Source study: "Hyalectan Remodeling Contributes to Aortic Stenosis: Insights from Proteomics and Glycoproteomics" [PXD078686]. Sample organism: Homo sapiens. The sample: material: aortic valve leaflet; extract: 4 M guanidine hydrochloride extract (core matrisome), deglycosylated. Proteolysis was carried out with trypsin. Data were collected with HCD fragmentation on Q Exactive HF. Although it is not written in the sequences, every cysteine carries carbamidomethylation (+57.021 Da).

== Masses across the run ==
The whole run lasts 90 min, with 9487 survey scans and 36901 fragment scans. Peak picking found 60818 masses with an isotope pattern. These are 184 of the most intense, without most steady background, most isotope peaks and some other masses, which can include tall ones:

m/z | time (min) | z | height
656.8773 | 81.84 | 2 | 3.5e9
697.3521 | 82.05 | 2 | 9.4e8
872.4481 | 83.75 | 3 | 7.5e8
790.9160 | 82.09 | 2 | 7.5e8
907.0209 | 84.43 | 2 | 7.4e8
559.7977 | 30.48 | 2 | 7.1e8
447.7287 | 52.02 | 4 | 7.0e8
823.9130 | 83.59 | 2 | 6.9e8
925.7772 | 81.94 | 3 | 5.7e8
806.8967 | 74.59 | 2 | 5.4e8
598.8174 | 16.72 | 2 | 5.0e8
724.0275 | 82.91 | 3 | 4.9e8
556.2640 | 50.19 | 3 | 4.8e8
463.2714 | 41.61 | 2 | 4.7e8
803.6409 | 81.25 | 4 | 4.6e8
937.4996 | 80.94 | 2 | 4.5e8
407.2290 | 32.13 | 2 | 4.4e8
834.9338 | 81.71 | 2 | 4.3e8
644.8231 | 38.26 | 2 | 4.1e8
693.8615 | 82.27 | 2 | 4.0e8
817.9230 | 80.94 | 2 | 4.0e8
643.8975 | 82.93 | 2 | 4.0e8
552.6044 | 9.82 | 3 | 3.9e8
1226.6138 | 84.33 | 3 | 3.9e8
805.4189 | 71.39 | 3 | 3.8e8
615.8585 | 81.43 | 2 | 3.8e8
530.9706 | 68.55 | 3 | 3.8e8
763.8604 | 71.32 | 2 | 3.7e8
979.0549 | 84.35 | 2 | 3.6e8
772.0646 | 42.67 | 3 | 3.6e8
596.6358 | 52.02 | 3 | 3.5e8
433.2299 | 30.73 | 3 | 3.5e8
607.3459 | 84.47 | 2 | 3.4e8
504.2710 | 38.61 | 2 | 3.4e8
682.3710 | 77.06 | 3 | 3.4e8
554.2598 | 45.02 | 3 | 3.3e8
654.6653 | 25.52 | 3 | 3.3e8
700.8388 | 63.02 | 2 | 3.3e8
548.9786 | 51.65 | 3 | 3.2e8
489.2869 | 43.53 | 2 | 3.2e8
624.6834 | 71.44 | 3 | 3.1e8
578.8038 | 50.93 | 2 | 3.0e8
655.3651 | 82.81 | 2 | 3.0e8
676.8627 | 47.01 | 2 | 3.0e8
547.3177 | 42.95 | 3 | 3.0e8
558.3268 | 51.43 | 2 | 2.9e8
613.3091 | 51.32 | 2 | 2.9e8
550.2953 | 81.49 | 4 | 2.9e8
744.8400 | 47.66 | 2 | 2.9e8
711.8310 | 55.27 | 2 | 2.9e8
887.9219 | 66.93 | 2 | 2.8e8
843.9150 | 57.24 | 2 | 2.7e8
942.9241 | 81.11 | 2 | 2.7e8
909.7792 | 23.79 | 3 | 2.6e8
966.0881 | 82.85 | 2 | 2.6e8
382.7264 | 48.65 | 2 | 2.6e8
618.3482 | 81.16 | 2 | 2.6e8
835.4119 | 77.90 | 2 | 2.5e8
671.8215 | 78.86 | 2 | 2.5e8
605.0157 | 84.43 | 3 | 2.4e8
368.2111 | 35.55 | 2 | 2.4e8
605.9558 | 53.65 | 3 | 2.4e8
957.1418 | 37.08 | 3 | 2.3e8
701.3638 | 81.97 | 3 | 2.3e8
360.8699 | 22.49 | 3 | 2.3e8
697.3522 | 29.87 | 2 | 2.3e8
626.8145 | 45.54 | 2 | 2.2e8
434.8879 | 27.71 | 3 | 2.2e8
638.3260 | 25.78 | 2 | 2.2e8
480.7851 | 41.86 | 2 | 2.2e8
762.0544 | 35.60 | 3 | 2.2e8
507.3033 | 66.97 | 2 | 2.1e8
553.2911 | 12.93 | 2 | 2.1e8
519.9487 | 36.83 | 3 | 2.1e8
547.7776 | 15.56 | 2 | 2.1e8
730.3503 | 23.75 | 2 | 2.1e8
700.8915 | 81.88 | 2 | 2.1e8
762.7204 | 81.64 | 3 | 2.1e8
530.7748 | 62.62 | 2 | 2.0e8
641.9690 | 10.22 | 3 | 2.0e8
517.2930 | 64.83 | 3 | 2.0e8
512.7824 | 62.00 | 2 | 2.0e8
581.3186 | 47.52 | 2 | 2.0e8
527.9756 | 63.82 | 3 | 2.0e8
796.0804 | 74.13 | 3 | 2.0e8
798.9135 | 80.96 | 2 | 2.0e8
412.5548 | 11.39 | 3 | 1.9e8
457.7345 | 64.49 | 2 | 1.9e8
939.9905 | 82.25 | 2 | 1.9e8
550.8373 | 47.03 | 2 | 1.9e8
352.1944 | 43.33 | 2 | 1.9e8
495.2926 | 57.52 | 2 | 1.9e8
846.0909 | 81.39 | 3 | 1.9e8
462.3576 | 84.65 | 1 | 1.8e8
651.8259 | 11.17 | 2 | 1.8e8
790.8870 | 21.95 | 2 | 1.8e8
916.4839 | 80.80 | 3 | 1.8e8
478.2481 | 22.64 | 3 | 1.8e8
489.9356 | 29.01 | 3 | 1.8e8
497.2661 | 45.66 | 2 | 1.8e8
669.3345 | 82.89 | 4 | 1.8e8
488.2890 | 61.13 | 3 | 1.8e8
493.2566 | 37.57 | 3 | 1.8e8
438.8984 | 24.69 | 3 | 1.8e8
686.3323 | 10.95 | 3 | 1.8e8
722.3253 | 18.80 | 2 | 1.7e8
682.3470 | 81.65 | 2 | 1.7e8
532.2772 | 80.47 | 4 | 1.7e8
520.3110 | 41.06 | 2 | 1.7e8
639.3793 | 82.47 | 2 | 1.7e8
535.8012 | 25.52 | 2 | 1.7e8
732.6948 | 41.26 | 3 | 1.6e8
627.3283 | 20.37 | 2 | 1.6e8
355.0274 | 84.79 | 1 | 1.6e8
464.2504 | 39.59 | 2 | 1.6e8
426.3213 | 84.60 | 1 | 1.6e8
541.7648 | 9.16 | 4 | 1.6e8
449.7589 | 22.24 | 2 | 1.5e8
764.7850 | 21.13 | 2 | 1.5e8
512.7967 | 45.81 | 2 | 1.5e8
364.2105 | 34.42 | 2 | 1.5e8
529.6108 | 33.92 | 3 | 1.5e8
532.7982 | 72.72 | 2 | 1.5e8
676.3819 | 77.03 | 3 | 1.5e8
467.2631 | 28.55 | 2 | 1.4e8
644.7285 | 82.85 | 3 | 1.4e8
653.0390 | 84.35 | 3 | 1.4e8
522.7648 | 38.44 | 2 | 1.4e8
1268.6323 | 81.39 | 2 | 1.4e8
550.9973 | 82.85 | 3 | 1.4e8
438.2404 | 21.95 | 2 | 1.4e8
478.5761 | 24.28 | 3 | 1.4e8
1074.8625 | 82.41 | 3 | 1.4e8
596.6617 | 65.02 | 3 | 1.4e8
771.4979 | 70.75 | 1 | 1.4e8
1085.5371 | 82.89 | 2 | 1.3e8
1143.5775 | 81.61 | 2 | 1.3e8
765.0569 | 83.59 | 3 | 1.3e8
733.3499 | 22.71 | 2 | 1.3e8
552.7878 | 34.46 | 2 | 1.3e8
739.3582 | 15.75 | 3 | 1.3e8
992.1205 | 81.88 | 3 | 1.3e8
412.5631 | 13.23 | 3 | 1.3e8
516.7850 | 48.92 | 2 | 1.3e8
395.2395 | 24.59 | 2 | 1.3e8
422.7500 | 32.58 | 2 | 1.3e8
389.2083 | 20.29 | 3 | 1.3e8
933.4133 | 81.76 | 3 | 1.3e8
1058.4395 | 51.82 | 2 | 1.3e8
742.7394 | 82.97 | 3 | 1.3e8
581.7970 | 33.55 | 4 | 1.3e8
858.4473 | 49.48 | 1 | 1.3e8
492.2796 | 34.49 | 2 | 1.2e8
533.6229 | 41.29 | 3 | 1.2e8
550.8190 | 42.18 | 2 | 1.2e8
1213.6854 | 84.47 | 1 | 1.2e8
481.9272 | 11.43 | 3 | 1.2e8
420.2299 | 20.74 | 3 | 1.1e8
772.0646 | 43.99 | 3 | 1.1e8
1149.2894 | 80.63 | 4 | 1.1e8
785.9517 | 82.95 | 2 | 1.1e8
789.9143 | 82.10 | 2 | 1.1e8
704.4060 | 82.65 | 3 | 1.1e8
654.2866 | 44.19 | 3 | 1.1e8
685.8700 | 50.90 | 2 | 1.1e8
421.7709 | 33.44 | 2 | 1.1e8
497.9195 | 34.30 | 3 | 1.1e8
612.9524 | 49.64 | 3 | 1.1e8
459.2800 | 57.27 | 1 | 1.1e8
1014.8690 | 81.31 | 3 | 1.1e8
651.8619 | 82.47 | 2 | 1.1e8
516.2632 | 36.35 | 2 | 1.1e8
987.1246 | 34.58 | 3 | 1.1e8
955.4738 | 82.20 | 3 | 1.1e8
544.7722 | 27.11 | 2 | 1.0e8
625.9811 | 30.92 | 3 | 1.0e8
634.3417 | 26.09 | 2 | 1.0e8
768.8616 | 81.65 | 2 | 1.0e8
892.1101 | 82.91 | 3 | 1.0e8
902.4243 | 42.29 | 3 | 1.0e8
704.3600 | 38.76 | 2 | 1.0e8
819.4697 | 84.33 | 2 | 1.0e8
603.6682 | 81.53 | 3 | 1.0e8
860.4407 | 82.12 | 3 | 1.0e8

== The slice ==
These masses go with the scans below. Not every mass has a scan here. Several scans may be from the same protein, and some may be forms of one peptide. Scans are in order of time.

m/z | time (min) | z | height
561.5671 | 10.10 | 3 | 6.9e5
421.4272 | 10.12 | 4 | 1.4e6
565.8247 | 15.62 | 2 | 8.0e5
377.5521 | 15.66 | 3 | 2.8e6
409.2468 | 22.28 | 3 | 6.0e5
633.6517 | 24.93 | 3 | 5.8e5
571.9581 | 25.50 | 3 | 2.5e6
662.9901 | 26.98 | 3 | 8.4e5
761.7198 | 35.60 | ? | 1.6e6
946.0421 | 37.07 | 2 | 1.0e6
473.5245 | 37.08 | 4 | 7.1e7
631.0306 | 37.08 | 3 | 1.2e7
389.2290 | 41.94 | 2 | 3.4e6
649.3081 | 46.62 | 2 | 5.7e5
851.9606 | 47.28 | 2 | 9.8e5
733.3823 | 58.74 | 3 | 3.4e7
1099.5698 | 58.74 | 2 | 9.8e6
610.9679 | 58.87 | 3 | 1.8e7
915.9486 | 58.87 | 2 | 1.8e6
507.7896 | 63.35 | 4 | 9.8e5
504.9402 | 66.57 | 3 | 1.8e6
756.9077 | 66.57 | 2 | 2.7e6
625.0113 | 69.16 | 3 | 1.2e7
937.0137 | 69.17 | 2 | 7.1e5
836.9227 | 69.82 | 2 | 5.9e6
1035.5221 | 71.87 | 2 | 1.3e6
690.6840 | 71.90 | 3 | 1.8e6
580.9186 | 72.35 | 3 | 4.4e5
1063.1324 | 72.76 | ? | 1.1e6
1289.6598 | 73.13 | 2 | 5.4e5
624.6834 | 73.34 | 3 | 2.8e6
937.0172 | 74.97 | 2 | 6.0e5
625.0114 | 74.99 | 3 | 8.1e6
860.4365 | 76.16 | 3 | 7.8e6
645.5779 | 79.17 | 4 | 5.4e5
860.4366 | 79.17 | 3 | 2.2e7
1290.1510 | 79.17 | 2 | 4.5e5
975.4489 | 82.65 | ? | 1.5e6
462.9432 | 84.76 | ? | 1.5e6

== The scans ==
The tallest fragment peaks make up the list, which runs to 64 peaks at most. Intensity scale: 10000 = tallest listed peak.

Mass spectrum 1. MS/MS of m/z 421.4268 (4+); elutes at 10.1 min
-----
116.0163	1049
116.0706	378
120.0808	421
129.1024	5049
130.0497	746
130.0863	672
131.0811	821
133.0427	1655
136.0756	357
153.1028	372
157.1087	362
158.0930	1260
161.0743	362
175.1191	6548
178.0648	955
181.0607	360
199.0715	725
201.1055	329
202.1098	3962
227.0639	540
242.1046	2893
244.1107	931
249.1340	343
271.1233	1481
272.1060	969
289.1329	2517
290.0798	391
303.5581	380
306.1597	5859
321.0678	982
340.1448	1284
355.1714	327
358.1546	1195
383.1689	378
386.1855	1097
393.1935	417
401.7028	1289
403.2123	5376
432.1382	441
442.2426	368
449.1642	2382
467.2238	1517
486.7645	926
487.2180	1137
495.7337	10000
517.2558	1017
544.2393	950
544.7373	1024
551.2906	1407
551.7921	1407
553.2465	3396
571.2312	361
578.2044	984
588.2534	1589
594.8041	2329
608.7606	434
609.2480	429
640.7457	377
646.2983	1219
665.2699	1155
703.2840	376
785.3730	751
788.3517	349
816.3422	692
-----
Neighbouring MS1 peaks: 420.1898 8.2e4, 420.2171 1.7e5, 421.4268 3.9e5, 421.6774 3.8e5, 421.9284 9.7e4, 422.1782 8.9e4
Likeliest peptide: KCCEDGMRENPMR (secure)
From: Complement C3 (C3, P01024)
What each peak is: 133.0427 immonium C(cam), 157.1087 y1-H2O, 158.0930 y1-NH3, 175.1191 y1, 202.1098 y3 2+, 271.1233 b2-H2O, 272.1060 b2-NH3, 289.1329 b2, 290.0798 int CE, 306.1597 y2, 321.0678 int CC, 386.1855 y3-NH3, 393.1935 y6-NH3 2+, 401.7028 y6 2+, 403.2123 y3, 432.1382 b3-NH3, 449.1642 b3, 467.2238 y7 2+, 487.2180 y8-NH3 2+, 495.7337 y8 2+, 517.2558 y4, 544.2393 y9-H2O 2+, 544.7373 y9-NH3 2+, 553.2465 y9 2+, 578.2044 b4, 608.7606 y10-H2O 2+, 640.7457 b10 2+, 646.2983 y5, 785.3730 y6-NH3

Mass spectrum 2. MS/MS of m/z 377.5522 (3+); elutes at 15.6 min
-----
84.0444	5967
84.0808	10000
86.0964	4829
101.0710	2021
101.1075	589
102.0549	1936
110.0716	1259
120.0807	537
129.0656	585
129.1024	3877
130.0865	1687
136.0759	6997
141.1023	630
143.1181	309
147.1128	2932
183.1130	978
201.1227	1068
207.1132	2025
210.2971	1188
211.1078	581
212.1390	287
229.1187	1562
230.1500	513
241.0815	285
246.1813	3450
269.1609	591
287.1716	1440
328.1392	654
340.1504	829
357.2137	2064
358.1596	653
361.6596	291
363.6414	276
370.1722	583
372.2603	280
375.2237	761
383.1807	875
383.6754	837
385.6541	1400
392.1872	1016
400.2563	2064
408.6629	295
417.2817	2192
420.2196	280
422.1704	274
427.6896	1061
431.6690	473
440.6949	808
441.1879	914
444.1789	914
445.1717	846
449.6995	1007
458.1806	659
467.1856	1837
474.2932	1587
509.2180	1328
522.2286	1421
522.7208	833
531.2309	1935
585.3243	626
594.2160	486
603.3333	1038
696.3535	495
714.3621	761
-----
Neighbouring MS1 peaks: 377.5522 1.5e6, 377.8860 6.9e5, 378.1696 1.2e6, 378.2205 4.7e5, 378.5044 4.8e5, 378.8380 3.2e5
Likeliest peptide: KTGLQEVEVK (secure)
From: Complement C3 (C3, P01024)
What each peak is: 84.0444 immonium E-H2O, 84.0808 immonium K-NH3, 86.0964 immonium L/I, 101.0710 immonium Q, 101.1075 a1, 102.0549 immonium E, 129.1024 y1-H2O, 130.0865 y1-NH3, 147.1128 y1, 212.1390 b2-H2O, 230.1500 b2, 246.1813 y2, 269.1609 b3-H2O, 287.1716 b3, 340.1504 int EVE-H2O, 357.2137 y3-H2O, 358.1596 int EVE, 372.2603 a4, 375.2237 y3, 400.2563 b4, 474.2932 y4, 585.3243 y5-H2O, 603.3333 y5, 714.3621 y6-NH3

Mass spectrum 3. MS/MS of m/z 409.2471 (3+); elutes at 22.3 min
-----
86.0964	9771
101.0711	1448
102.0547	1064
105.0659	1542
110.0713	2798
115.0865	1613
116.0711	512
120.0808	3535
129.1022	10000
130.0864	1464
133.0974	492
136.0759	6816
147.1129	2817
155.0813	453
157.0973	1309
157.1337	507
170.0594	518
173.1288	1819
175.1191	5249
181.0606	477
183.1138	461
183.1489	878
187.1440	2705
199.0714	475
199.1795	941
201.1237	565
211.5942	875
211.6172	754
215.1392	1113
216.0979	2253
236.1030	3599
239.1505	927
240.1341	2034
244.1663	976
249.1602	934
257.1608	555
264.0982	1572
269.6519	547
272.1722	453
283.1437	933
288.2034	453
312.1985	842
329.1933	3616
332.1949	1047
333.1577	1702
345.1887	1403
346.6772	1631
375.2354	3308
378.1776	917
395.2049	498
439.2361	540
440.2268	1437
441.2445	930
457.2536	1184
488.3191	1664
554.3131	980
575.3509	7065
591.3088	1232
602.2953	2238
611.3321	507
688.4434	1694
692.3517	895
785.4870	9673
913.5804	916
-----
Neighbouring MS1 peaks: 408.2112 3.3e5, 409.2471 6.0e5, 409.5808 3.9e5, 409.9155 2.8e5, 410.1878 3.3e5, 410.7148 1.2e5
Likeliest peptide: PSQKPLSITVR (secure)
From: Complement C3 (C3, P01024)
What each peak is: 86.0964 immonium L/I, 101.0711 immonium Q, 157.0973 a2, 175.1191 y1, 257.1608 y2-NH3, 269.6519 b5 2+, 375.2354 y3, 441.2445 b4, 488.3191 y4, 575.3509 y5, 785.4870 y7, 913.5804 y8

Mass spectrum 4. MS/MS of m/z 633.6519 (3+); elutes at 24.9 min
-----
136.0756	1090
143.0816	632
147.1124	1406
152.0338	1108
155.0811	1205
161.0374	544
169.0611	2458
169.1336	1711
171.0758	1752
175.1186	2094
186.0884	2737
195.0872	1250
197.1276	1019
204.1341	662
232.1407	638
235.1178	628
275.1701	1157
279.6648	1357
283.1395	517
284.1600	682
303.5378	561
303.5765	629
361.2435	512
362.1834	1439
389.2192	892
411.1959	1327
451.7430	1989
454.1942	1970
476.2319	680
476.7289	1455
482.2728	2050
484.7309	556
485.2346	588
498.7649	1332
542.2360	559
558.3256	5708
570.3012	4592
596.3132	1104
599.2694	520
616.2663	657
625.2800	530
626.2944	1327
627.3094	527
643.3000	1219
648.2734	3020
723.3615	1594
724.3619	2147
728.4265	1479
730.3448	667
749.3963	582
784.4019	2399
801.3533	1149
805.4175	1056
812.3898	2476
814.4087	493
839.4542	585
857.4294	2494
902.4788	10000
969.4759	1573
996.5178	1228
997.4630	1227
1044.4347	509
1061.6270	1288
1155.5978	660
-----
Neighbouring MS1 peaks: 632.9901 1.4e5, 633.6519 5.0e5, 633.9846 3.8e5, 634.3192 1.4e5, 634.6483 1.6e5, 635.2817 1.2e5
Likeliest peptide: GQSEDRQPVPGQQMTLK (probable)
From: Complement C3 (C3, P01024)
What each peak is: 147.1124 y1, 169.0611 b2-NH3, 186.0884 b2, 283.1395 int PGQ, 361.2435 y3, 411.1959 int PGQQ, 451.7430 y8 2+, 542.2360 int PGQQM, 749.3963 y13 2+, 801.3533 b7, 805.4175 y7, 857.4294 y15 2+, 902.4788 y8, 969.4759 a9, 997.4630 b9

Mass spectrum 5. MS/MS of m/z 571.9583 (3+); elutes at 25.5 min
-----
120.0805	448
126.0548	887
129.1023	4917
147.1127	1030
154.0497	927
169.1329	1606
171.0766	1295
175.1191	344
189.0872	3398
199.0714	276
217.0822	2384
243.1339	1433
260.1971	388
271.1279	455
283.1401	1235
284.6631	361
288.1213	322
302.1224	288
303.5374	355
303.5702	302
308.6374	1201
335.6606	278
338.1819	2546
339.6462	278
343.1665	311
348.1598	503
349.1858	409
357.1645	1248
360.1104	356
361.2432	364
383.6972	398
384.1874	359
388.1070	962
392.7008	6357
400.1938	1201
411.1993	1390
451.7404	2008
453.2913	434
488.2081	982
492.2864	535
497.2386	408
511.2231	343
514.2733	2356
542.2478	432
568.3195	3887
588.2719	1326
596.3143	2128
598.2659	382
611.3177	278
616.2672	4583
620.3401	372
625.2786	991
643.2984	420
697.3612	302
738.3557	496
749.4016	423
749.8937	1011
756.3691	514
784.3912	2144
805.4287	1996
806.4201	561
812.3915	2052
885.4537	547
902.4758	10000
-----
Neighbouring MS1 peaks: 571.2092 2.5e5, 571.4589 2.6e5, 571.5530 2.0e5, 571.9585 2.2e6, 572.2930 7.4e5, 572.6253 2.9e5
Compared with scan 4, this peptide measures about 185.08 Da lighter. The peaks in common include scan 4's y1, y3, y7, y8, y8 2+ and y13 2+. Moved by the same mass: that scan's b7 to 616.2672 (b5 here), b9 to 812.3915 (b7 here).
Likeliest peptide: SEDRQPVPGQQMTLK (secure)
From: Complement C3 (C3, P01024)
What each peak is: 129.1023 y1-H2O, 147.1127 y1, 189.0872 a2, 199.0714 b2-H2O, 217.0822 b2, 260.1971 y2, 283.1401 int PGQ, 308.6374 b5 2+, 348.1598 b6-H2O 2+, 357.1645 b6 2+, 361.2432 y3, 400.1938 int DRQ, 411.1993 int PGQQ, 451.7404 y8 2+, 488.2081 b4, 492.2864 y4, 588.2719 a5, 598.2659 b5-H2O, 616.2672 b5, 620.3401 y5, 749.4016 y13 2+, 784.3912 b14 2+, 805.4287 y7, 812.3915 b7, 885.4537 y8-NH3, 902.4758 y8

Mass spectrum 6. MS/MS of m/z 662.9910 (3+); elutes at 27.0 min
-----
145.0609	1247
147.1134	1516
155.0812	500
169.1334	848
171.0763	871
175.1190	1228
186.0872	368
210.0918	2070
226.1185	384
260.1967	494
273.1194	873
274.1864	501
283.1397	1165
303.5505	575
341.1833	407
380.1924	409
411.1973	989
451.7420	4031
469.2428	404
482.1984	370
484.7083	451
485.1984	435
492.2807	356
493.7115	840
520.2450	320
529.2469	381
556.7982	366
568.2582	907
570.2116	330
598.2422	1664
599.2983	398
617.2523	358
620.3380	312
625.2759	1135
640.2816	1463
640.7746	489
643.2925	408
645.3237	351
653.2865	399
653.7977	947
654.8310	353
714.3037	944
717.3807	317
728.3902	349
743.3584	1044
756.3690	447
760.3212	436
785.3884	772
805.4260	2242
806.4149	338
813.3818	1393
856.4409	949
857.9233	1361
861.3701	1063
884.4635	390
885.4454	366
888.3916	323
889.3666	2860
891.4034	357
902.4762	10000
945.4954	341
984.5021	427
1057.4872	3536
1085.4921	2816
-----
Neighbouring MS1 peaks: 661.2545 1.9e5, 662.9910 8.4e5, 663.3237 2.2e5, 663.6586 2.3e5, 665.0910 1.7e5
Relative to scan 4, the neutral mass is about 88.02 Da heavier. Shared peaks include scan 4's y1, y7, y8 and y8 2+. Shifted by that mass: that scan's b7 to 889.3666 (b8 here), b9 to 1085.4921 (b10 here).
Likeliest peptide: SGQSEDRQ(deam)PVPGQQMTLK (secure)
From: Complement C3 (C3, P01024)
What each peak is: 145.0609 b2, 147.1134 y1, 155.0812 int PG, 186.0872 int GQ, 260.1967 y2, 273.1194 b3, 283.1397 int PGQ, 411.1973 int PGQQ, 451.7420 y8 2+, 484.7083 b9-H2O 2+, 485.1984 b9-NH3 2+, 492.2807 y4, 493.7115 b9 2+, 620.3380 y5, 760.3212 b7, 805.4260 y7, 857.9233 y15 2+, 861.3701 a8, 884.4635 y8-H2O, 885.4454 y8-NH3, 889.3666 b8, 902.4762 y8, 1057.4872 a10, 1085.4921 b10

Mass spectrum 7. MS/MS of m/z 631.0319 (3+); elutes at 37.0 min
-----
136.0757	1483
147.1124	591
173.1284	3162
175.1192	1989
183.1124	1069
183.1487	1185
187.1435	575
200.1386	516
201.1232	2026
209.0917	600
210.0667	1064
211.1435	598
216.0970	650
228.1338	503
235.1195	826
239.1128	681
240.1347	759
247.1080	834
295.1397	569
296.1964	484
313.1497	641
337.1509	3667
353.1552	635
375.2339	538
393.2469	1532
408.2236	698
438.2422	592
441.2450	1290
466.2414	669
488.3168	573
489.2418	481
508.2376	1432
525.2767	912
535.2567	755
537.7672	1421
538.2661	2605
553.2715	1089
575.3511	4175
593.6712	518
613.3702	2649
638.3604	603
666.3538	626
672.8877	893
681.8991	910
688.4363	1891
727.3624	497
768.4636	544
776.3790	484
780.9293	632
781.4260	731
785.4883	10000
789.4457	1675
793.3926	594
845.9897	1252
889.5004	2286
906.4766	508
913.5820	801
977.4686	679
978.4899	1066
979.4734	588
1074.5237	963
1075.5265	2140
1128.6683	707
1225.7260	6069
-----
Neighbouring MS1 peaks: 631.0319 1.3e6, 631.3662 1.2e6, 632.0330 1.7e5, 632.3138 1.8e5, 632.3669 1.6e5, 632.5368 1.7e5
Compared with scan 3, this peptide measures about 665.35 Da heavier. The peaks in common include that scan's y1, y3, y4, y5, y7 and y8.
Likeliest peptide: LSINTHPSQKPLSITVR (secure)
From: Complement C3 (C3, P01024)
What each peak is: 173.1284 a2, 175.1192 y1, 183.1124 b2-H2O, 183.1487 int PL-CO, 200.1386 int IN-CO, 201.1232 b2, 211.1435 int PL, 216.0970 int NT, 228.1338 int IN, 235.1195 int HP, 239.1128 int TH, 295.1397 int PSQ-H2O, 296.1964 b3-H2O, 313.1497 int PSQ, 353.1552 int NTH, 375.2339 y3, 393.2469 y7 2+, 441.2450 int PSQK, 466.2414 int INTH, 488.3168 y4, 575.3511 y5, 613.3702 y11 2+, 638.3604 a6, 666.3538 b6, 672.8877 y12-H2O 2+, 681.8991 y12 2+, 688.4363 y6, 768.4636 y7-NH3, 780.9293 y14-NH3 2+, 781.4260 y14-NH3 2+ isotope, 785.4883 y7, 789.4457 y14 2+, 845.9897 y15 2+, 889.5004 y16 2+, 913.5820 y8, 978.4899 b9, 1128.6683 y10, 1225.7260 y11

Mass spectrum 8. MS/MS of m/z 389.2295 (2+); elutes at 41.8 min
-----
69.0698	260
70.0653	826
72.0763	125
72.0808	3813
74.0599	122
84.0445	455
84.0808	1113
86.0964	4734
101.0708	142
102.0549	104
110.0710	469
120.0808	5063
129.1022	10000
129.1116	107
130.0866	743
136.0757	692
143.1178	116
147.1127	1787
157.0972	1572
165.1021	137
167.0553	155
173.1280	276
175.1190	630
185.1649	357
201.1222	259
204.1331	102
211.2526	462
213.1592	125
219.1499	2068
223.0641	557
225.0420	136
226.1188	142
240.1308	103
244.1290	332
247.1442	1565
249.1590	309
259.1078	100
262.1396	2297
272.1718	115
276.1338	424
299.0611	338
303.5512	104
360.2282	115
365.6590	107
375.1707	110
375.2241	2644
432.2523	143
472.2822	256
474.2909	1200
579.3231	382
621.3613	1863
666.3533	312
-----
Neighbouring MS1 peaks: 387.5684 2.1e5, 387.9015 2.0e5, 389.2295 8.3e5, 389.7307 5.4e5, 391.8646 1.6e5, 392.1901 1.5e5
Likeliest peptide: GVFVLN(deam)K (secure)
From: Complement C3 (C3, P01024)
What each peak is: 72.0808 immonium V, 84.0808 immonium K-NH3, 86.0964 immonium L/I, 120.0808 immonium F, 129.1022 a2, 130.0866 y1-NH3, 147.1127 y1, 157.0972 b2, 185.1649 int VL-CO, 213.1592 int VL, 219.1499 int VF-CO, 244.1290 y2-H2O, 247.1442 int VF, 262.1396 y2, 360.2282 int FVL, 375.2241 y3, 474.2909 y4, 621.3613 y5

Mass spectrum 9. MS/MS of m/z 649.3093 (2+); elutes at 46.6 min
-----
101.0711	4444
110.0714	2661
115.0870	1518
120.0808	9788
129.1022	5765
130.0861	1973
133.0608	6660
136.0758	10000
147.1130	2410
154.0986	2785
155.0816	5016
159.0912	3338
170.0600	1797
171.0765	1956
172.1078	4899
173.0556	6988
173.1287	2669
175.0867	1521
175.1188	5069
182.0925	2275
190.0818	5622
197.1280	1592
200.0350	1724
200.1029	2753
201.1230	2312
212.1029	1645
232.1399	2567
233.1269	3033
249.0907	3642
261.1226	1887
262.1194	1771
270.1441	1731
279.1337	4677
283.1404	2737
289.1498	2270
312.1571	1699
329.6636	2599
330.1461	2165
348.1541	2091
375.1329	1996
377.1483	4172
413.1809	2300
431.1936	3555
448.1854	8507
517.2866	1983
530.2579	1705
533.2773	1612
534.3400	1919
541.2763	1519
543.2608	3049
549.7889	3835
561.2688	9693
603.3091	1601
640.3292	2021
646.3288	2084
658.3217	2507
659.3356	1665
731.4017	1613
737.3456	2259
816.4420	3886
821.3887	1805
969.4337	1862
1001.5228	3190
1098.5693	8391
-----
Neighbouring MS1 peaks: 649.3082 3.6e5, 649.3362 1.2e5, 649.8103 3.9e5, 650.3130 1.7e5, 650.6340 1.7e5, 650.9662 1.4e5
Likeliest peptide: TM(ox)QALPYSTVGN (secure)
From: Complement C3 (C3, P01024)
What each peak is: 101.0711 immonium Q, 133.0608 y1, 136.0758 immonium Y, 173.0556 y2-NH3, 190.0818 y2, 249.0907 b2, 289.1498 y3, 330.1461 int PYS-H2O, 348.1541 int PYS, 377.1483 b3, 448.1854 b4, 533.2773 a5, 543.2608 b5-H2O, 561.2688 b5, 658.3217 b6, 737.3456 y7, 821.3887 b7

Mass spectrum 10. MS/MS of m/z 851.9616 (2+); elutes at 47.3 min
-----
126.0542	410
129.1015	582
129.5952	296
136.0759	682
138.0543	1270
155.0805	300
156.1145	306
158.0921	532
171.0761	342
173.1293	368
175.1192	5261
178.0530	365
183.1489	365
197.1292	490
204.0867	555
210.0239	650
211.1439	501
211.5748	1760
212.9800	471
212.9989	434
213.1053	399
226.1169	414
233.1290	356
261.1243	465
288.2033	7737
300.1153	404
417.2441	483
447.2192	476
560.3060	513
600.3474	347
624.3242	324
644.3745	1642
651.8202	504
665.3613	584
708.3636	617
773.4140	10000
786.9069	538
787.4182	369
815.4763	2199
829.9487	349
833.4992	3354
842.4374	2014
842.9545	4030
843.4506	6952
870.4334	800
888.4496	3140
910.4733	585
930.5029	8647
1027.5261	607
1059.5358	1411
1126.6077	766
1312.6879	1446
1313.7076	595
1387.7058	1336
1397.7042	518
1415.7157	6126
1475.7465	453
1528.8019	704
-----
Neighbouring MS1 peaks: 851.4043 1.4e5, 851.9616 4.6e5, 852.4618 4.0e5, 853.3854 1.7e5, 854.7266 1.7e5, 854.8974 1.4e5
Likeliest peptide: LPYSVVRN(deam)EQVEIR (secure)
From: Complement C3 (C3, P01024)
What each peak is: 136.0759 immonium Y, 158.0921 y1-NH3, 175.1192 y1, 183.1489 a2, 211.1439 b2, 233.1290 int PY-CO, 261.1243 int PY, 288.2033 y2, 417.2441 y3, 560.3060 b5, 644.3745 y5, 665.3613 y11 2+, 708.3636 b12 2+, 773.4140 y6, 786.9069 y13-NH3 2+, 815.4763 b7, 842.9545 parent-H2O 2+, 843.4506 parent-NH3 2+, 870.4334 y7-H2O, 888.4496 y7, 930.5029 b8, 1027.5261 y8-NH3, 1059.5358 b9, 1312.6879 y11-NH3, 1397.7042 b12-H2O, 1415.7157 b12, 1475.7465 y12-NH3, 1528.8019 b13

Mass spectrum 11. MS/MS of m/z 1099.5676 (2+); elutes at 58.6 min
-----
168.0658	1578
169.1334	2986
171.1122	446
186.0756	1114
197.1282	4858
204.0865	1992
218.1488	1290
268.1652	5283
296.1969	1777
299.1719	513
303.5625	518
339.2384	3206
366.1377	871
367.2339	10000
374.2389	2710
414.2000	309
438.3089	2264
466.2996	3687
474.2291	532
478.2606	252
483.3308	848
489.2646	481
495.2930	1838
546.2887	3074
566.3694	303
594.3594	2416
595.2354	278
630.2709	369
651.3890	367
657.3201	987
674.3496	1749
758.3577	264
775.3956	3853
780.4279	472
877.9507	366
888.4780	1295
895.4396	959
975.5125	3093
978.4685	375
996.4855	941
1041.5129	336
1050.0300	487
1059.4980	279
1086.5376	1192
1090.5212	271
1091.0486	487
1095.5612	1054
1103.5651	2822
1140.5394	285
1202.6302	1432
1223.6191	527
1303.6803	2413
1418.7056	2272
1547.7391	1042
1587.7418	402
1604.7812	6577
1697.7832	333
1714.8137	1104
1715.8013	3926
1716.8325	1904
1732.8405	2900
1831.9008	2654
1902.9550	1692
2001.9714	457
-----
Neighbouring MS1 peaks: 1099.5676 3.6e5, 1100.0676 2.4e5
Likeliest peptide: VPVAVQGEDTVQSLTQGDGVAK (secure)
From: Complement C3 (C3, P01024)
What each peak is: 169.1334 a2, 171.1122 int VA, 197.1282 b2, 218.1488 y2, 268.1652 int PVA, 296.1969 b3, 299.1719 int AVQ, 339.2384 a4, 367.2339 b4, 374.2389 y4, 414.2000 int VQGE, 438.3089 a5, 466.2996 b5, 489.2646 y5, 495.2930 int PVAVQ, 546.2887 y6, 594.3594 b6, 651.3890 b7, 657.3201 y7-NH3, 674.3496 y7, 758.3577 y8-NH3, 775.3956 y8, 780.4279 b8, 888.4780 y9, 895.4396 b9, 975.5125 y10, 996.4855 b10, 1041.5129 y21-NH3 2+, 1050.0300 y21 2+, 1086.5376 y11-NH3, 1091.0486 parent-NH3 2+, 1095.5612 b11, 1103.5651 y11, 1202.6302 y12, 1223.6191 b12, 1303.6803 y13, 1418.7056 y14, 1547.7391 y15, 1587.7418 y16-NH3, 1604.7812 y16, 1714.8137 y17-H2O, 1715.8013 y17-NH3, 1732.8405 y17, 1831.9008 y18, 1902.9550 y19, 2001.9714 y20

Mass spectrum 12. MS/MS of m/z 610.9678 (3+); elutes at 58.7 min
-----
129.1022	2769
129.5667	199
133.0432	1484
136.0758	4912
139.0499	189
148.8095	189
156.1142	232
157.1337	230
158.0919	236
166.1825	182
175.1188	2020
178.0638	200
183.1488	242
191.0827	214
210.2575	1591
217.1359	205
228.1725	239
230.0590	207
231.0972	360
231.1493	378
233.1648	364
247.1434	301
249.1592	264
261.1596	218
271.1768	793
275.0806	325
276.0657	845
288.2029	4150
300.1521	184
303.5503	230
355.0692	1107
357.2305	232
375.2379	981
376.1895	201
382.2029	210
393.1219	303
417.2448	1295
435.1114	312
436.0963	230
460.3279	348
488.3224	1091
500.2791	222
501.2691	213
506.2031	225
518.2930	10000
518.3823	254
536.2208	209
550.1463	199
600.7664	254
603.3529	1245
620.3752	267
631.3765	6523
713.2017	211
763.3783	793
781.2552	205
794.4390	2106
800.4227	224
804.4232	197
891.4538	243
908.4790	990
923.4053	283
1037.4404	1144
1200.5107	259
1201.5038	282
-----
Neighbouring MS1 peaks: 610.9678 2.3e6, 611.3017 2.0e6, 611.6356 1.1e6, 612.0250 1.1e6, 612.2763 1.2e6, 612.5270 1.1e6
Likeliest peptide: KVFLDCCNYITELR (secure)
From: Complement C3 (C3, P01024)
What each peak is: 133.0432 immonium C(cam), 136.0758 immonium Y, 158.0919 y1-NH3, 175.1188 y1, 228.1725 b2, 231.0972 int TE, 233.1648 int FL-CO, 247.1434 int VF, 261.1596 int FL, 271.1768 y2-NH3, 275.0806 int CN, 276.0657 int DC, 288.2029 y2, 357.2305 b3-H2O, 375.2379 b3, 417.2448 y3, 435.1114 int CCN, 436.0963 int DCC, 460.3279 a4, 488.3224 b4, 500.2791 y4-H2O, 501.2691 y4-NH3, 518.2930 y4, 600.7664 b9 2+, 603.3529 b5, 631.3765 y5, 763.3783 b6, 794.4390 y6, 891.4538 y7-NH3, 908.4790 y7, 923.4053 b7, 1200.5107 b9, 1201.5038 b9 isotope

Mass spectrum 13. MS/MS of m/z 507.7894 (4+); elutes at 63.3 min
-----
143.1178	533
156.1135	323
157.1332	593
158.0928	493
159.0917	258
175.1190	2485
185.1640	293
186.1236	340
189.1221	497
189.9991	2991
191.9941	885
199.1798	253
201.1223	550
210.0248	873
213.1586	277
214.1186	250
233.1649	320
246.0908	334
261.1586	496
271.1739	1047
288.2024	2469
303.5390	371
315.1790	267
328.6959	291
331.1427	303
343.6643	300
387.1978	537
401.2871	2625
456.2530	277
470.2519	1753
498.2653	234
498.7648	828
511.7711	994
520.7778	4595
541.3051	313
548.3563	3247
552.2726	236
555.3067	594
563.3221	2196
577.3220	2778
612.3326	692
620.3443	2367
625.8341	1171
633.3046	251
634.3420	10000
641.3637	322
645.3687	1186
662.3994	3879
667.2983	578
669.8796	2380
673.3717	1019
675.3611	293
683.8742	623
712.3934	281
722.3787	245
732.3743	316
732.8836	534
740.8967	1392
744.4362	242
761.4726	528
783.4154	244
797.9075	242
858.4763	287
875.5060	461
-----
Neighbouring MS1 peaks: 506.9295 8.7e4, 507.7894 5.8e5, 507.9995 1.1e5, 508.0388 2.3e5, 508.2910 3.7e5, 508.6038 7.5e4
Likeliest peptide: RTELRPGETLNVNFLLR (secure)
From: Complement C3 (C3, P01024)
What each peak is: 158.0928 y1-NH3, 175.1190 y1, 186.1236 int NV-CO, 214.1186 int NV, 233.1649 int FL-CO, 261.1586 int FL, 271.1739 y2-NH3, 288.2024 y2, 328.6959 b5 2+, 387.1978 b3, 401.2871 y3, 456.2530 b12 3+, 470.2519 b8 2+, 511.7711 b9-H2O 2+, 520.7778 b9 2+, 548.3563 y4, 577.3220 b10 2+, 625.8341 b11-NH3 2+, 634.3420 b11 2+, 645.3687 y5-NH3, 662.3994 y5, 675.3611 b12-NH3 2+, 683.8742 b12 2+, 740.8967 b13 2+, 744.4362 y6-NH3, 761.4726 y6, 858.4763 y7-NH3, 875.5060 y7

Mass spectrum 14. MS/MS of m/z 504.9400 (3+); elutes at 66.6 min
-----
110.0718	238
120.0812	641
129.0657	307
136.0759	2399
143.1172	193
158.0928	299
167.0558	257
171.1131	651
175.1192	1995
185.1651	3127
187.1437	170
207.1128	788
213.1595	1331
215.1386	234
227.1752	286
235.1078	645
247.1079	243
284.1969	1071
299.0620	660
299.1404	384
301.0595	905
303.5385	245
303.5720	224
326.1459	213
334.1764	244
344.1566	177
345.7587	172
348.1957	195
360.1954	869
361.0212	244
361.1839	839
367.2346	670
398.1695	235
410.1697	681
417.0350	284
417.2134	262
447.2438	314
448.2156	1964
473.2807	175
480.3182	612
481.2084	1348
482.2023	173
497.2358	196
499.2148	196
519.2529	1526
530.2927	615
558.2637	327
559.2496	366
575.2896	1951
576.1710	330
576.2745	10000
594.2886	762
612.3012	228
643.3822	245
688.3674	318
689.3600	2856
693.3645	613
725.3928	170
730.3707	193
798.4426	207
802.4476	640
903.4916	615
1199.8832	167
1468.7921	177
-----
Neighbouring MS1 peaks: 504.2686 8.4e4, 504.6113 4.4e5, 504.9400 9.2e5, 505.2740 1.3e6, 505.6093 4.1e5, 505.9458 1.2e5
Likeliest peptide: LVAYYTLIGASGQ(deam)R (secure)
From: Complement C3 (C3, P01024)
What each peak is: 129.0657 int GA, 136.0759 immonium Y, 143.1172 int VA-CO, 158.0928 y1-NH3, 171.1131 int VA, 175.1192 y1, 185.1651 a2, 187.1437 int TL-CO, 207.1128 int AY-CO, 213.1595 b2, 215.1386 int TL, 227.1752 int LI, 235.1078 int AY, 284.1969 b3, 334.1764 int VAY, 344.1566 y3-NH3, 361.1839 y3, 398.1695 int AYY, 448.2156 y4, 519.2529 y5, 558.2637 y6-H2O, 559.2496 y6-NH3, 576.2745 y6, 689.3600 y7, 693.3645 b6-H2O, 802.4476 y8, 903.4916 y9

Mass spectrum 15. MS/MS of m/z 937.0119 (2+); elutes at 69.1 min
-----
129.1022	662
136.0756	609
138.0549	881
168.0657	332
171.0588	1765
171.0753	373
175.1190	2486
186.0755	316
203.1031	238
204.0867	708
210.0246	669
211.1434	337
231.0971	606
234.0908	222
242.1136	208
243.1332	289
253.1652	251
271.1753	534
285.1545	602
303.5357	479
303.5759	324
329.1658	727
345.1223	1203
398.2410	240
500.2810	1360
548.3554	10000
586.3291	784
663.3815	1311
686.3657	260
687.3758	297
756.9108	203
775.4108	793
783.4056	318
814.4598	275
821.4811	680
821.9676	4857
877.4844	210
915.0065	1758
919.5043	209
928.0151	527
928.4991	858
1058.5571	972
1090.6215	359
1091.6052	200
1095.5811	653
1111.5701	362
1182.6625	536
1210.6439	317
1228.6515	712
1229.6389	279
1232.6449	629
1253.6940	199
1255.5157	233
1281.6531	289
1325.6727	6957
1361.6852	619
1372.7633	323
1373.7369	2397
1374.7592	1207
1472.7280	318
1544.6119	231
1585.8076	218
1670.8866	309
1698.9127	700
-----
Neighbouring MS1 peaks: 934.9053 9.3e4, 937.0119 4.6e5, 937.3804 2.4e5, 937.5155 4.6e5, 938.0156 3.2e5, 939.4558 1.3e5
Likeliest peptide: TELRPGETLNVN(deam)FLLR (secure)
From: Complement C3 (C3, P01024)
What each peak is: 175.1190 y1, 203.1031 a2, 231.0971 b2, 243.1332 int EL, 271.1753 y2-NH3, 500.2810 b4, 548.3554 y4, 663.3815 y5, 687.3758 y12 2+, 756.9108 y13-NH3 2+, 783.4056 b7, 821.9676 y14 2+, 877.4844 y15-H2O 2+, 928.0151 parent-H2O 2+, 928.4991 parent-NH3 2+, 1090.6215 y9, 1111.5701 b10, 1210.6439 b11, 1325.6727 b12, 1373.7369 y12, 1472.7280 b13, 1585.8076 b14, 1698.9127 b15

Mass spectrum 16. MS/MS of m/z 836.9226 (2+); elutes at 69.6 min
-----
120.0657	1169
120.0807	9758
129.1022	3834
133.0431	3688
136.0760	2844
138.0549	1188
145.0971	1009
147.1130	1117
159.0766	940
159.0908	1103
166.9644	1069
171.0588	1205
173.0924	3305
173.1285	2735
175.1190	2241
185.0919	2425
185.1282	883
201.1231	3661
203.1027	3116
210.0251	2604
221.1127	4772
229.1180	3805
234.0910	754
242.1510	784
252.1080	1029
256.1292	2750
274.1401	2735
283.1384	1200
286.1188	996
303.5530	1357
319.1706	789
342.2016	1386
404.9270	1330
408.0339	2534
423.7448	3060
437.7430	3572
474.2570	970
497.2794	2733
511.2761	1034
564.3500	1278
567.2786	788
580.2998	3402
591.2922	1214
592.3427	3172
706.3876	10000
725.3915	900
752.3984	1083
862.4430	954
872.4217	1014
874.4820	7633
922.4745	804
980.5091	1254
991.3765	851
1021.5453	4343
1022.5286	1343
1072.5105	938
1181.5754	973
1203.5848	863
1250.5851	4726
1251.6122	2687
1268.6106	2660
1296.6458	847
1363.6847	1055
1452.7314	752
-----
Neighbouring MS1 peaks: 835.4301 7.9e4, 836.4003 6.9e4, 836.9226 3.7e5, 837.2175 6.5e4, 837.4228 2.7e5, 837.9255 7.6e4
Likeliest peptide: VELLHNPAFCSLATT (secure)
From: Complement C3 (C3, P01024)
What each peak is: 120.0657 y1, 120.0807 immonium F, 133.0431 immonium C(cam), 145.0971 int AT-CO, 173.0924 int AT, 185.1282 int LA, 201.1231 a2, 203.1027 y2-H2O, 221.1127 y2, 229.1180 b2, 252.1080 int HN, 274.1401 y3-H2O, 283.1384 int NPA, 342.2016 b3, 437.7430 b8 2+, 474.2570 y5-H2O, 511.2761 b9 2+, 564.3500 a5, 591.2922 b10 2+, 592.3427 b5, 706.3876 b6, 874.4820 b8, 1021.5453 b9, 1181.5754 b10, 1268.6106 b11, 1363.6847 b12-H2O, 1452.7314 b13

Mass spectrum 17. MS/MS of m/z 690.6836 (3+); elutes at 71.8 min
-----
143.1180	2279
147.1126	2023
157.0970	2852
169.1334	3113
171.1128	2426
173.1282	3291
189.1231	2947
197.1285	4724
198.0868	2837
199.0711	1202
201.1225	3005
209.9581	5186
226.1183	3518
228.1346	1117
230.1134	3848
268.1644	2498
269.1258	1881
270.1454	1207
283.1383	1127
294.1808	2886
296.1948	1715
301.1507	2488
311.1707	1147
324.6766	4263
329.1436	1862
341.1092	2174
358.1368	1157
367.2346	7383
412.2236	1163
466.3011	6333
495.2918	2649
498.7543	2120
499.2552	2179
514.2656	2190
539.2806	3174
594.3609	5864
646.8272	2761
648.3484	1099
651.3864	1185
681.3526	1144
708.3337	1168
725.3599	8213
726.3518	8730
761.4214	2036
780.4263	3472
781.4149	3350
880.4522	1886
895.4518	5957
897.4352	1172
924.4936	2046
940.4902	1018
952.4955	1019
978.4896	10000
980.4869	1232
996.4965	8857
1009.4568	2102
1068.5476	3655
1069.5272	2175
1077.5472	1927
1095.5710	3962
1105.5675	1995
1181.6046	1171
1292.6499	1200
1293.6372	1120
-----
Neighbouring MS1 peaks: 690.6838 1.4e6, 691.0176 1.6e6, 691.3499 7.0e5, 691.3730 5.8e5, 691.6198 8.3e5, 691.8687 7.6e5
Relative to scan 11, this peptide measures about 128.09 Da lighter. Shared peaks include scan 11's b4, b5, b6, b7, b8, b9, b10 and b11.
Likeliest peptide: VPVAVQGEDTVQSLTQGDGVA (secure)
From: Complement C3 (C3, P01024)
What each peak is: 169.1334 a2, 171.1128 y2-H2O, 189.1231 y2, 197.1285 b2, 228.1346 y3-H2O, 268.1644 int PVA, 296.1948 b3, 329.1436 int GDGV, 358.1368 int QGDG, 367.2346 b4, 466.3011 b5, 495.2918 int PVAVQ, 594.3609 b6, 651.3864 b7, 780.4263 b8, 895.4518 b9, 978.4896 b10-H2O, 996.4965 b10, 1077.5472 b11-H2O, 1095.5710 b11, 1292.6499 b13-H2O, 1293.6372 b13-NH3

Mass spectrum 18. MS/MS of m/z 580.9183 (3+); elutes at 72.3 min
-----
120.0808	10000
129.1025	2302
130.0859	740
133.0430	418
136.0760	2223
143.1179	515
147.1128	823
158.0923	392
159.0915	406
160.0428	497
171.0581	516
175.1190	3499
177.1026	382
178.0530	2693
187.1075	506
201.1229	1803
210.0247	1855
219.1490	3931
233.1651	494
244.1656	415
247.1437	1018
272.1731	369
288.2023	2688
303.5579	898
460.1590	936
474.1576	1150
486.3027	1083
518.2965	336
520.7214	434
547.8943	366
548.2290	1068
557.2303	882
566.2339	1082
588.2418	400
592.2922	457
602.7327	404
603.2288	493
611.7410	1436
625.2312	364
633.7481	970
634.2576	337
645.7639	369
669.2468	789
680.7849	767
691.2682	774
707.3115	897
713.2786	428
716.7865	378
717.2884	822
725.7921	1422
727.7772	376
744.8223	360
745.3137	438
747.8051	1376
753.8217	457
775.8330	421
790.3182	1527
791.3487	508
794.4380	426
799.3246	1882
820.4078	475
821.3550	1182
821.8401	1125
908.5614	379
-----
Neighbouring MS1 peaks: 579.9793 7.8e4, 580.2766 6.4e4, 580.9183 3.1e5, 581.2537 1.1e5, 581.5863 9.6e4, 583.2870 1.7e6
Against scan 12, this peptide measures about 90.15 Da lighter. Recurring here: scan 12's y1, y2, y4 and y6.
Likeliest peptide: VFLDCCNYITELR with a calcium ion in place of two protons (+37.947 Da) (unlocalised) (probable)
From: Complement C3 (C3, P01024)
What each peak is: 120.0808 immonium F, 133.0430 immonium C(cam), 136.0760 immonium Y, 158.0923 y1-NH3, 175.1190 y1, 219.1490 a2, 247.1437 b2, 288.2023 y2, 518.2965 y4, 547.8943 y12 3+, 691.2682 y10 2+, 747.8051 y11 2+, 794.4380 y6, 821.3550 y12 2+

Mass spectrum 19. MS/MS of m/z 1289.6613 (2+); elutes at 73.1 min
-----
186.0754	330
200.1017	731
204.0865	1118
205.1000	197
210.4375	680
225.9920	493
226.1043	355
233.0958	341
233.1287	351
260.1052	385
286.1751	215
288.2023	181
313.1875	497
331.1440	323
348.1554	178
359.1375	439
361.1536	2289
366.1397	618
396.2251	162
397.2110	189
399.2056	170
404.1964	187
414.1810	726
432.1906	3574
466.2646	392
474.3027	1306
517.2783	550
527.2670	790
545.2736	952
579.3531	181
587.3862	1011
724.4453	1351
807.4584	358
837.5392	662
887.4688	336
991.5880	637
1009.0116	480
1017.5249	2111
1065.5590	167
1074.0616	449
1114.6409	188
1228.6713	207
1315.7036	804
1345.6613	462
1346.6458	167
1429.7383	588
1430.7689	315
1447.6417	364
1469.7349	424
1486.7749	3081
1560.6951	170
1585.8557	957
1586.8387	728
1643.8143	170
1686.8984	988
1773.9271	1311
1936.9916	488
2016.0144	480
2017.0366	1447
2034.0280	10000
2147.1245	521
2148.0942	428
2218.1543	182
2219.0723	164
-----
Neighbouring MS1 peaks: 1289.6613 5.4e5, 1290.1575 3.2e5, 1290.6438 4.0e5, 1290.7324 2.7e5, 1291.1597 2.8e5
Likeliest peptide: TMQALPYSTVGNSNNYLHLSVLR (secure)
From: Complement C3 (C3, P01024)
What each peak is: 200.1017 int QA, 205.1000 a2, 233.0958 b2, 260.1052 int MQ, 288.2023 y2, 313.1875 int QAL, 331.1440 int MQA, 348.1554 int PYS, 361.1536 b3, 404.1964 a4, 414.1810 b4-H2O, 432.1906 b4, 474.3027 y4, 517.2783 a5, 527.2670 b5-H2O, 545.2736 b5, 587.3862 y5, 724.4453 y6, 837.5392 y7, 887.4688 y16 2+, 1009.0116 y18-NH3 2+, 1017.5249 y18 2+, 1065.5590 y19-NH3 2+, 1074.0616 y19 2+, 1114.6409 y9, 1228.6713 y10, 1315.7036 y11, 1429.7383 y12, 1447.6417 b14-NH3, 1469.7349 y13-NH3, 1486.7749 y13, 1560.6951 b15-H2O, 1585.8557 y14, 1686.8984 y15, 1773.9271 y16, 1936.9916 y17, 2016.0144 y18-H2O, 2017.0366 y18-NH3, 2034.0280 y18, 2147.1245 y19, 2218.1543 y20

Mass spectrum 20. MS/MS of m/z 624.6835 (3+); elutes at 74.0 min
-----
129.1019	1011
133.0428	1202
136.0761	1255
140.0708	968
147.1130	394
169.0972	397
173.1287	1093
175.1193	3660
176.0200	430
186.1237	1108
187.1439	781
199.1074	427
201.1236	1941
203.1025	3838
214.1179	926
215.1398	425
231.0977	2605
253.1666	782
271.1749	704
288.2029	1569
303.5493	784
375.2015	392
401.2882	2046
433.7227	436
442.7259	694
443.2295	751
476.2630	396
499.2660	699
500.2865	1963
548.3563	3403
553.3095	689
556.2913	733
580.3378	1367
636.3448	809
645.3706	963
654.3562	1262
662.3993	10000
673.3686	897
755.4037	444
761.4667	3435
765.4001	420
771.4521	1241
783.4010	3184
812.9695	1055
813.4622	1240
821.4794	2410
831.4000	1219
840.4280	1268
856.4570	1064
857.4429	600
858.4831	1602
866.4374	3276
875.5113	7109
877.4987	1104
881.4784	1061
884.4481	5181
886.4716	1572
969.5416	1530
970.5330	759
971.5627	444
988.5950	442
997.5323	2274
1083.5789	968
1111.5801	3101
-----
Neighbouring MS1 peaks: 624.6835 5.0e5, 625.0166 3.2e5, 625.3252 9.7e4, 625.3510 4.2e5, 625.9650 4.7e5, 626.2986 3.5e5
Relative to scan 15, this peptide measures about 0.98 Da lighter. Recurring here: scan 15's b2, b4, b7, b10, y1 and y4. Shifted by that mass, divided by the ion's charge: that scan's y5 to 662.3993, y14 2+ to 821.4794.
Likeliest peptide: TELRPGETLNVNFLLR (secure)
From: Complement C3 (C3, P01024)
What each peak is: 175.1193 y1, 186.1237 int NV-CO, 187.1439 int TL-CO, 203.1025 a2, 214.1179 int NV, 215.1398 int TL, 231.0977 b2, 271.1749 y2-NH3, 288.2029 y2, 375.2015 int NFL, 401.2882 y3, 433.7227 b8-H2O 2+, 442.7259 b8 2+, 443.2295 b8 2+ isotope, 499.2660 b9 2+, 500.2865 b4, 548.3563 y4, 556.2913 b10 2+, 636.3448 b6-H2O, 645.3706 y5-NH3, 654.3562 b6, 662.3993 y5, 755.4037 a7, 761.4667 y6, 783.4010 b7, 812.9695 y14-NH3 2+, 821.4794 y14 2+, 856.4570 a8, 858.4831 y7-NH3, 866.4374 b8-H2O, 875.5113 y7, 884.4481 b8, 969.5416 a9, 971.5627 y8-NH3, 988.5950 y8, 997.5323 b9, 1083.5789 a10, 1111.5801 b10

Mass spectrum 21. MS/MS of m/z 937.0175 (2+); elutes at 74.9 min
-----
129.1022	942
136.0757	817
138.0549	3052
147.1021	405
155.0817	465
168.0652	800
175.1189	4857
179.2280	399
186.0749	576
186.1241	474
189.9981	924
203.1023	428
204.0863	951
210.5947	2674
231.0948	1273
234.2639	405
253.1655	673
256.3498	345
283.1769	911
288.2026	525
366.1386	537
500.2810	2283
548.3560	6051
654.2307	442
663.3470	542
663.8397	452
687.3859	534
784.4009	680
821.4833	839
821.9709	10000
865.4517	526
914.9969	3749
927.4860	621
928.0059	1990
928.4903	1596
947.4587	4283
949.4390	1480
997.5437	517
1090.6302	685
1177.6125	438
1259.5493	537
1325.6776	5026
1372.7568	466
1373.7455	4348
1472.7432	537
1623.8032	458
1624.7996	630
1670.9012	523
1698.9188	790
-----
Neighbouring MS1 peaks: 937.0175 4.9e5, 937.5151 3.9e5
The same precursor as scan 15, but 6 min later. Recurring here: scan 15's b13, b15, y1, y4, y9, y12, y12 2+ and y14 2+.
Likeliest peptide: TELRPGETLNVN(deam)FLLR (secure)
From: Complement C3 (C3, P01024)
What each peak is: 155.0817 int PG, 175.1189 y1, 203.1023 a2, 231.0948 b2, 288.2026 y2, 500.2810 b4, 548.3560 y4, 663.3470 b12 2+, 687.3859 y12 2+, 784.4009 b14-H2O 2+, 821.9709 y14 2+, 928.0059 parent-H2O 2+, 928.4903 parent-NH3 2+, 997.5437 b9, 1090.6302 y9, 1325.6776 b12, 1373.7455 y12, 1472.7432 b13, 1698.9188 b15

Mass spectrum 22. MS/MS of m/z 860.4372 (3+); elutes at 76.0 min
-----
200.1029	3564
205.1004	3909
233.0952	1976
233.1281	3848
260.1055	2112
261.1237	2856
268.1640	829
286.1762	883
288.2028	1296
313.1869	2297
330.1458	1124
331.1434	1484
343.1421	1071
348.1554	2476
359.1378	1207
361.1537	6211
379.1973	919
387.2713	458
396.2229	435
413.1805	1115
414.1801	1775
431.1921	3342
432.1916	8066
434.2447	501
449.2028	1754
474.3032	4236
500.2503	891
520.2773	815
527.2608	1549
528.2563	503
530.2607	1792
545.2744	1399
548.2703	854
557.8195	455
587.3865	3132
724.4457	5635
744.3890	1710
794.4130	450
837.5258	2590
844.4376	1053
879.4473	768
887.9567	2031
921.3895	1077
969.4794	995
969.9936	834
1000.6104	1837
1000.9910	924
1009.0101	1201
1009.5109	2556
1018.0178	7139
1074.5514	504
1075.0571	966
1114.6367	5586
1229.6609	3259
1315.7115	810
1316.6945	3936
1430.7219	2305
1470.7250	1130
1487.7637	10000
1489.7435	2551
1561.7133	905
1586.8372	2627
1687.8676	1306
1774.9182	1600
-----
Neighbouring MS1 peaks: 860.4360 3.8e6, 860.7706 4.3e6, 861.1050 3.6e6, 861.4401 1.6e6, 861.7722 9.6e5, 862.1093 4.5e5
Compared with scan 19, the neutral mass is about 0.98 Da heavier. Recurring here: that scan's b4, b5, y2, y4, y5, y6, y7 and y9. Shifted by that mass: that scan's y10 to 1229.6609, y11 to 1316.6945, y12 to 1430.7219, y13 to 1487.7637, y14 to 1586.8372.
Likeliest peptide: TMQALPYSTVGNSN(deam)NYLHLSVLR (secure)
From: Complement C3 (C3, P01024)
What each peak is: 200.1029 int QA, 205.1004 a2, 233.0952 b2, 233.1281 int PY-CO, 260.1055 int MQ, 261.1237 int PY, 288.2028 y2, 313.1869 int QAL, 330.1458 int PYS-H2O, 331.1434 int MQA, 343.1421 b3-H2O, 348.1554 int PYS, 361.1537 b3, 387.2713 y3, 414.1801 b4-H2O, 432.1916 b4, 449.2028 int PYST, 474.3032 y4, 527.2608 b5-H2O, 528.2563 b5-NH3, 545.2744 b5, 548.2703 int PYSTV, 557.8195 y9 2+, 587.3865 y5, 724.4457 y6, 744.3890 y13 2+, 837.5258 y7, 844.4376 y15 2+, 879.4473 y16-NH3 2+, 887.9567 y16 2+, 969.4794 y17 2+, 1009.0101 y18-H2O 2+, 1009.5109 y18-NH3 2+, 1018.0178 y18 2+, 1074.5514 y19 2+, 1075.0571 y19 2+ isotope, 1114.6367 y9, 1229.6609 y10, 1316.6945 y11, 1430.7219 y12, 1470.7250 y13-NH3, 1487.7637 y13, 1561.7133 b15-H2O, 1586.8372 y14, 1687.8676 y15, 1774.9182 y16

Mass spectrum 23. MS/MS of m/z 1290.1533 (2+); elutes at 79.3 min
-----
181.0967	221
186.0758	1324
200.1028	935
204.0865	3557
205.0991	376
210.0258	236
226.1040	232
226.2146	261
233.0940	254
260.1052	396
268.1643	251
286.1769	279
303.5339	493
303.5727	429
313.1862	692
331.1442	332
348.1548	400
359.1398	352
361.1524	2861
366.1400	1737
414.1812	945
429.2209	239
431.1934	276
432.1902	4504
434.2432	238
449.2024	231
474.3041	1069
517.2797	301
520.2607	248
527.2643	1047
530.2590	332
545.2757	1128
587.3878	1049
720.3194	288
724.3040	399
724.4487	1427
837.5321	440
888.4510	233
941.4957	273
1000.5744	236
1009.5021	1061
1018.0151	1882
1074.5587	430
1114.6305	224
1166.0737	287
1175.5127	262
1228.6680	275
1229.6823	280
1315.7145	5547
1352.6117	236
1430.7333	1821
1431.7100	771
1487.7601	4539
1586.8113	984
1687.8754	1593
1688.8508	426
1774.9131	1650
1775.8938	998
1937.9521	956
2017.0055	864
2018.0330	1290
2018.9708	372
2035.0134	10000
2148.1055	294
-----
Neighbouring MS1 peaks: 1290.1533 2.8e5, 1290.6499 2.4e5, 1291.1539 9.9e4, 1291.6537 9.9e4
The same neutral mass as scan 22, in a different charge state, but 3 min later. A modification may sit on another residue here, which would move the fragments between the two sites. Recurring here: scan 22's y9, y12, y13, y14, y15, y16, y18 2+ and y19 2+.
Likeliest peptide: TMQALPYSTVGN(deam)SNNYLHLSVLR (secure)
From: Complement C3 (C3, P01024)
What each peak is: 200.1028 int QA, 205.0991 a2, 233.0940 b2, 260.1052 int MQ, 313.1862 int QAL, 331.1442 int MQA, 348.1548 int PYS, 361.1524 b3, 414.1812 b4-H2O, 432.1902 b4, 449.2024 int PYST, 474.3041 y4, 517.2797 a5, 527.2643 b5-H2O, 545.2757 b5, 587.3878 y5, 724.4487 y6, 837.5321 y7, 1000.5744 y8, 1009.5021 y18-NH3 2+, 1018.0151 y18 2+, 1074.5587 y19 2+, 1114.6305 y9, 1228.6680 y10, 1315.7145 y11, 1430.7333 y12, 1487.7601 y13, 1586.8113 y14, 1687.8754 y15, 1774.9131 y16, 1937.9521 y17, 2017.0055 y18-H2O, 2018.0330 y18-NH3, 2035.0134 y18, 2148.1055 y19

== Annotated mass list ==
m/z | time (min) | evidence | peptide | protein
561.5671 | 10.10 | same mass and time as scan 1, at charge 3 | KCCEDGMRENPMR | C3
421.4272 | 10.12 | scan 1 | KCCEDGMRENPMR | C3
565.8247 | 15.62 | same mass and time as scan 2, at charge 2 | KTGLQEVEVK | C3
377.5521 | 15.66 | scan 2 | KTGLQEVEVK | C3
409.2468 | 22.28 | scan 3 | PSQKPLSITVR | C3
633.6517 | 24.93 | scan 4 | GQSEDRQPVPGQQMTLK | C3
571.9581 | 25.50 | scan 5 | SEDRQPVPGQQMTLK | C3
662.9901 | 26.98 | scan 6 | SGQSEDRQ(deam)PVPGQQMTLK | C3
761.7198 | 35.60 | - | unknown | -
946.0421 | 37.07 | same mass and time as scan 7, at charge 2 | LSINTHPSQKPLSITVR | C3
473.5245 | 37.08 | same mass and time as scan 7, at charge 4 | LSINTHPSQKPLSITVR | C3
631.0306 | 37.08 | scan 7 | LSINTHPSQKPLSITVR | C3
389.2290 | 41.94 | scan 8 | GVFVLN(deam)K | C3
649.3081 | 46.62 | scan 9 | TM(ox)QALPYSTVGN | C3
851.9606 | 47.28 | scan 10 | LPYSVVRN(deam)EQVEIR | C3
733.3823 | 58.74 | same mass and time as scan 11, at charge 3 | VPVAVQGEDTVQSLTQGDGVAK | C3
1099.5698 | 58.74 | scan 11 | VPVAVQGEDTVQSLTQGDGVAK | C3
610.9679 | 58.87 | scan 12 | KVFLDCCNYITELR | C3
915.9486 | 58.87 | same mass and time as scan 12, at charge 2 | KVFLDCCNYITELR | C3
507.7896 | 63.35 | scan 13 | RTELRPGETLNVNFLLR | C3
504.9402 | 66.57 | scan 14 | LVAYYTLIGASGQ(deam)R | C3
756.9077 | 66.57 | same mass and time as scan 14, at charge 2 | LVAYYTLIGASGQ(deam)R | C3
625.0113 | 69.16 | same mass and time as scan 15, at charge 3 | TELRPGETLNVN(deam)FLLR | C3
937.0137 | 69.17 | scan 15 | TELRPGETLNVN(deam)FLLR | C3
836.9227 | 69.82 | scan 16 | VELLHNPAFCSLATT | C3
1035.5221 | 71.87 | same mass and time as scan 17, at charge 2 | VPVAVQGEDTVQSLTQGDGVA | C3
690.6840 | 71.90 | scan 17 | VPVAVQGEDTVQSLTQGDGVA | C3
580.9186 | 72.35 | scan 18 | VFLDCCNYITELR, carrying a calcium ion in place of two protons (+37.947 Da) at an undetermined site | C3
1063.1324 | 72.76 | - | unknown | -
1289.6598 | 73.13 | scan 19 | TMQALPYSTVGNSNNYLHLSVLR | C3
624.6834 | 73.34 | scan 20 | TELRPGETLNVNFLLR | C3
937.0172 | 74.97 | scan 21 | TELRPGETLNVN(deam)FLLR | C3
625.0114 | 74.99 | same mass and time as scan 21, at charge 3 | TELRPGETLNVN(deam)FLLR | C3
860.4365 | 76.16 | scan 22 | TMQALPYSTVGNSN(deam)NYLHLSVLR | C3
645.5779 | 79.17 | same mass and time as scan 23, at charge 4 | TMQALPYSTVGN(deam)SNNYLHLSVLR | C3
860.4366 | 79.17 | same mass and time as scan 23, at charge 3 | TMQALPYSTVGN(deam)SNNYLHLSVLR | C3
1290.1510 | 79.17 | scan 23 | TMQALPYSTVGN(deam)SNNYLHLSVLR | C3
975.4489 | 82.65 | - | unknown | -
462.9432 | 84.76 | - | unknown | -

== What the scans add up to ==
- Scans 1, 2, 3, 4, 5, 6, 7, 8, 9, 10, 11, 12, 13, 14, 15, 16, 17, 18, 19, 20, 21, 22 and 23: 19 peptides of Complement C3 (C3, P01024). These scans cover residues 387-425, 440-478, 531-544, 567-584, 601-607, 692-704, 722-735, 835-848, 864-878 and 904-913 of its 1663 residues.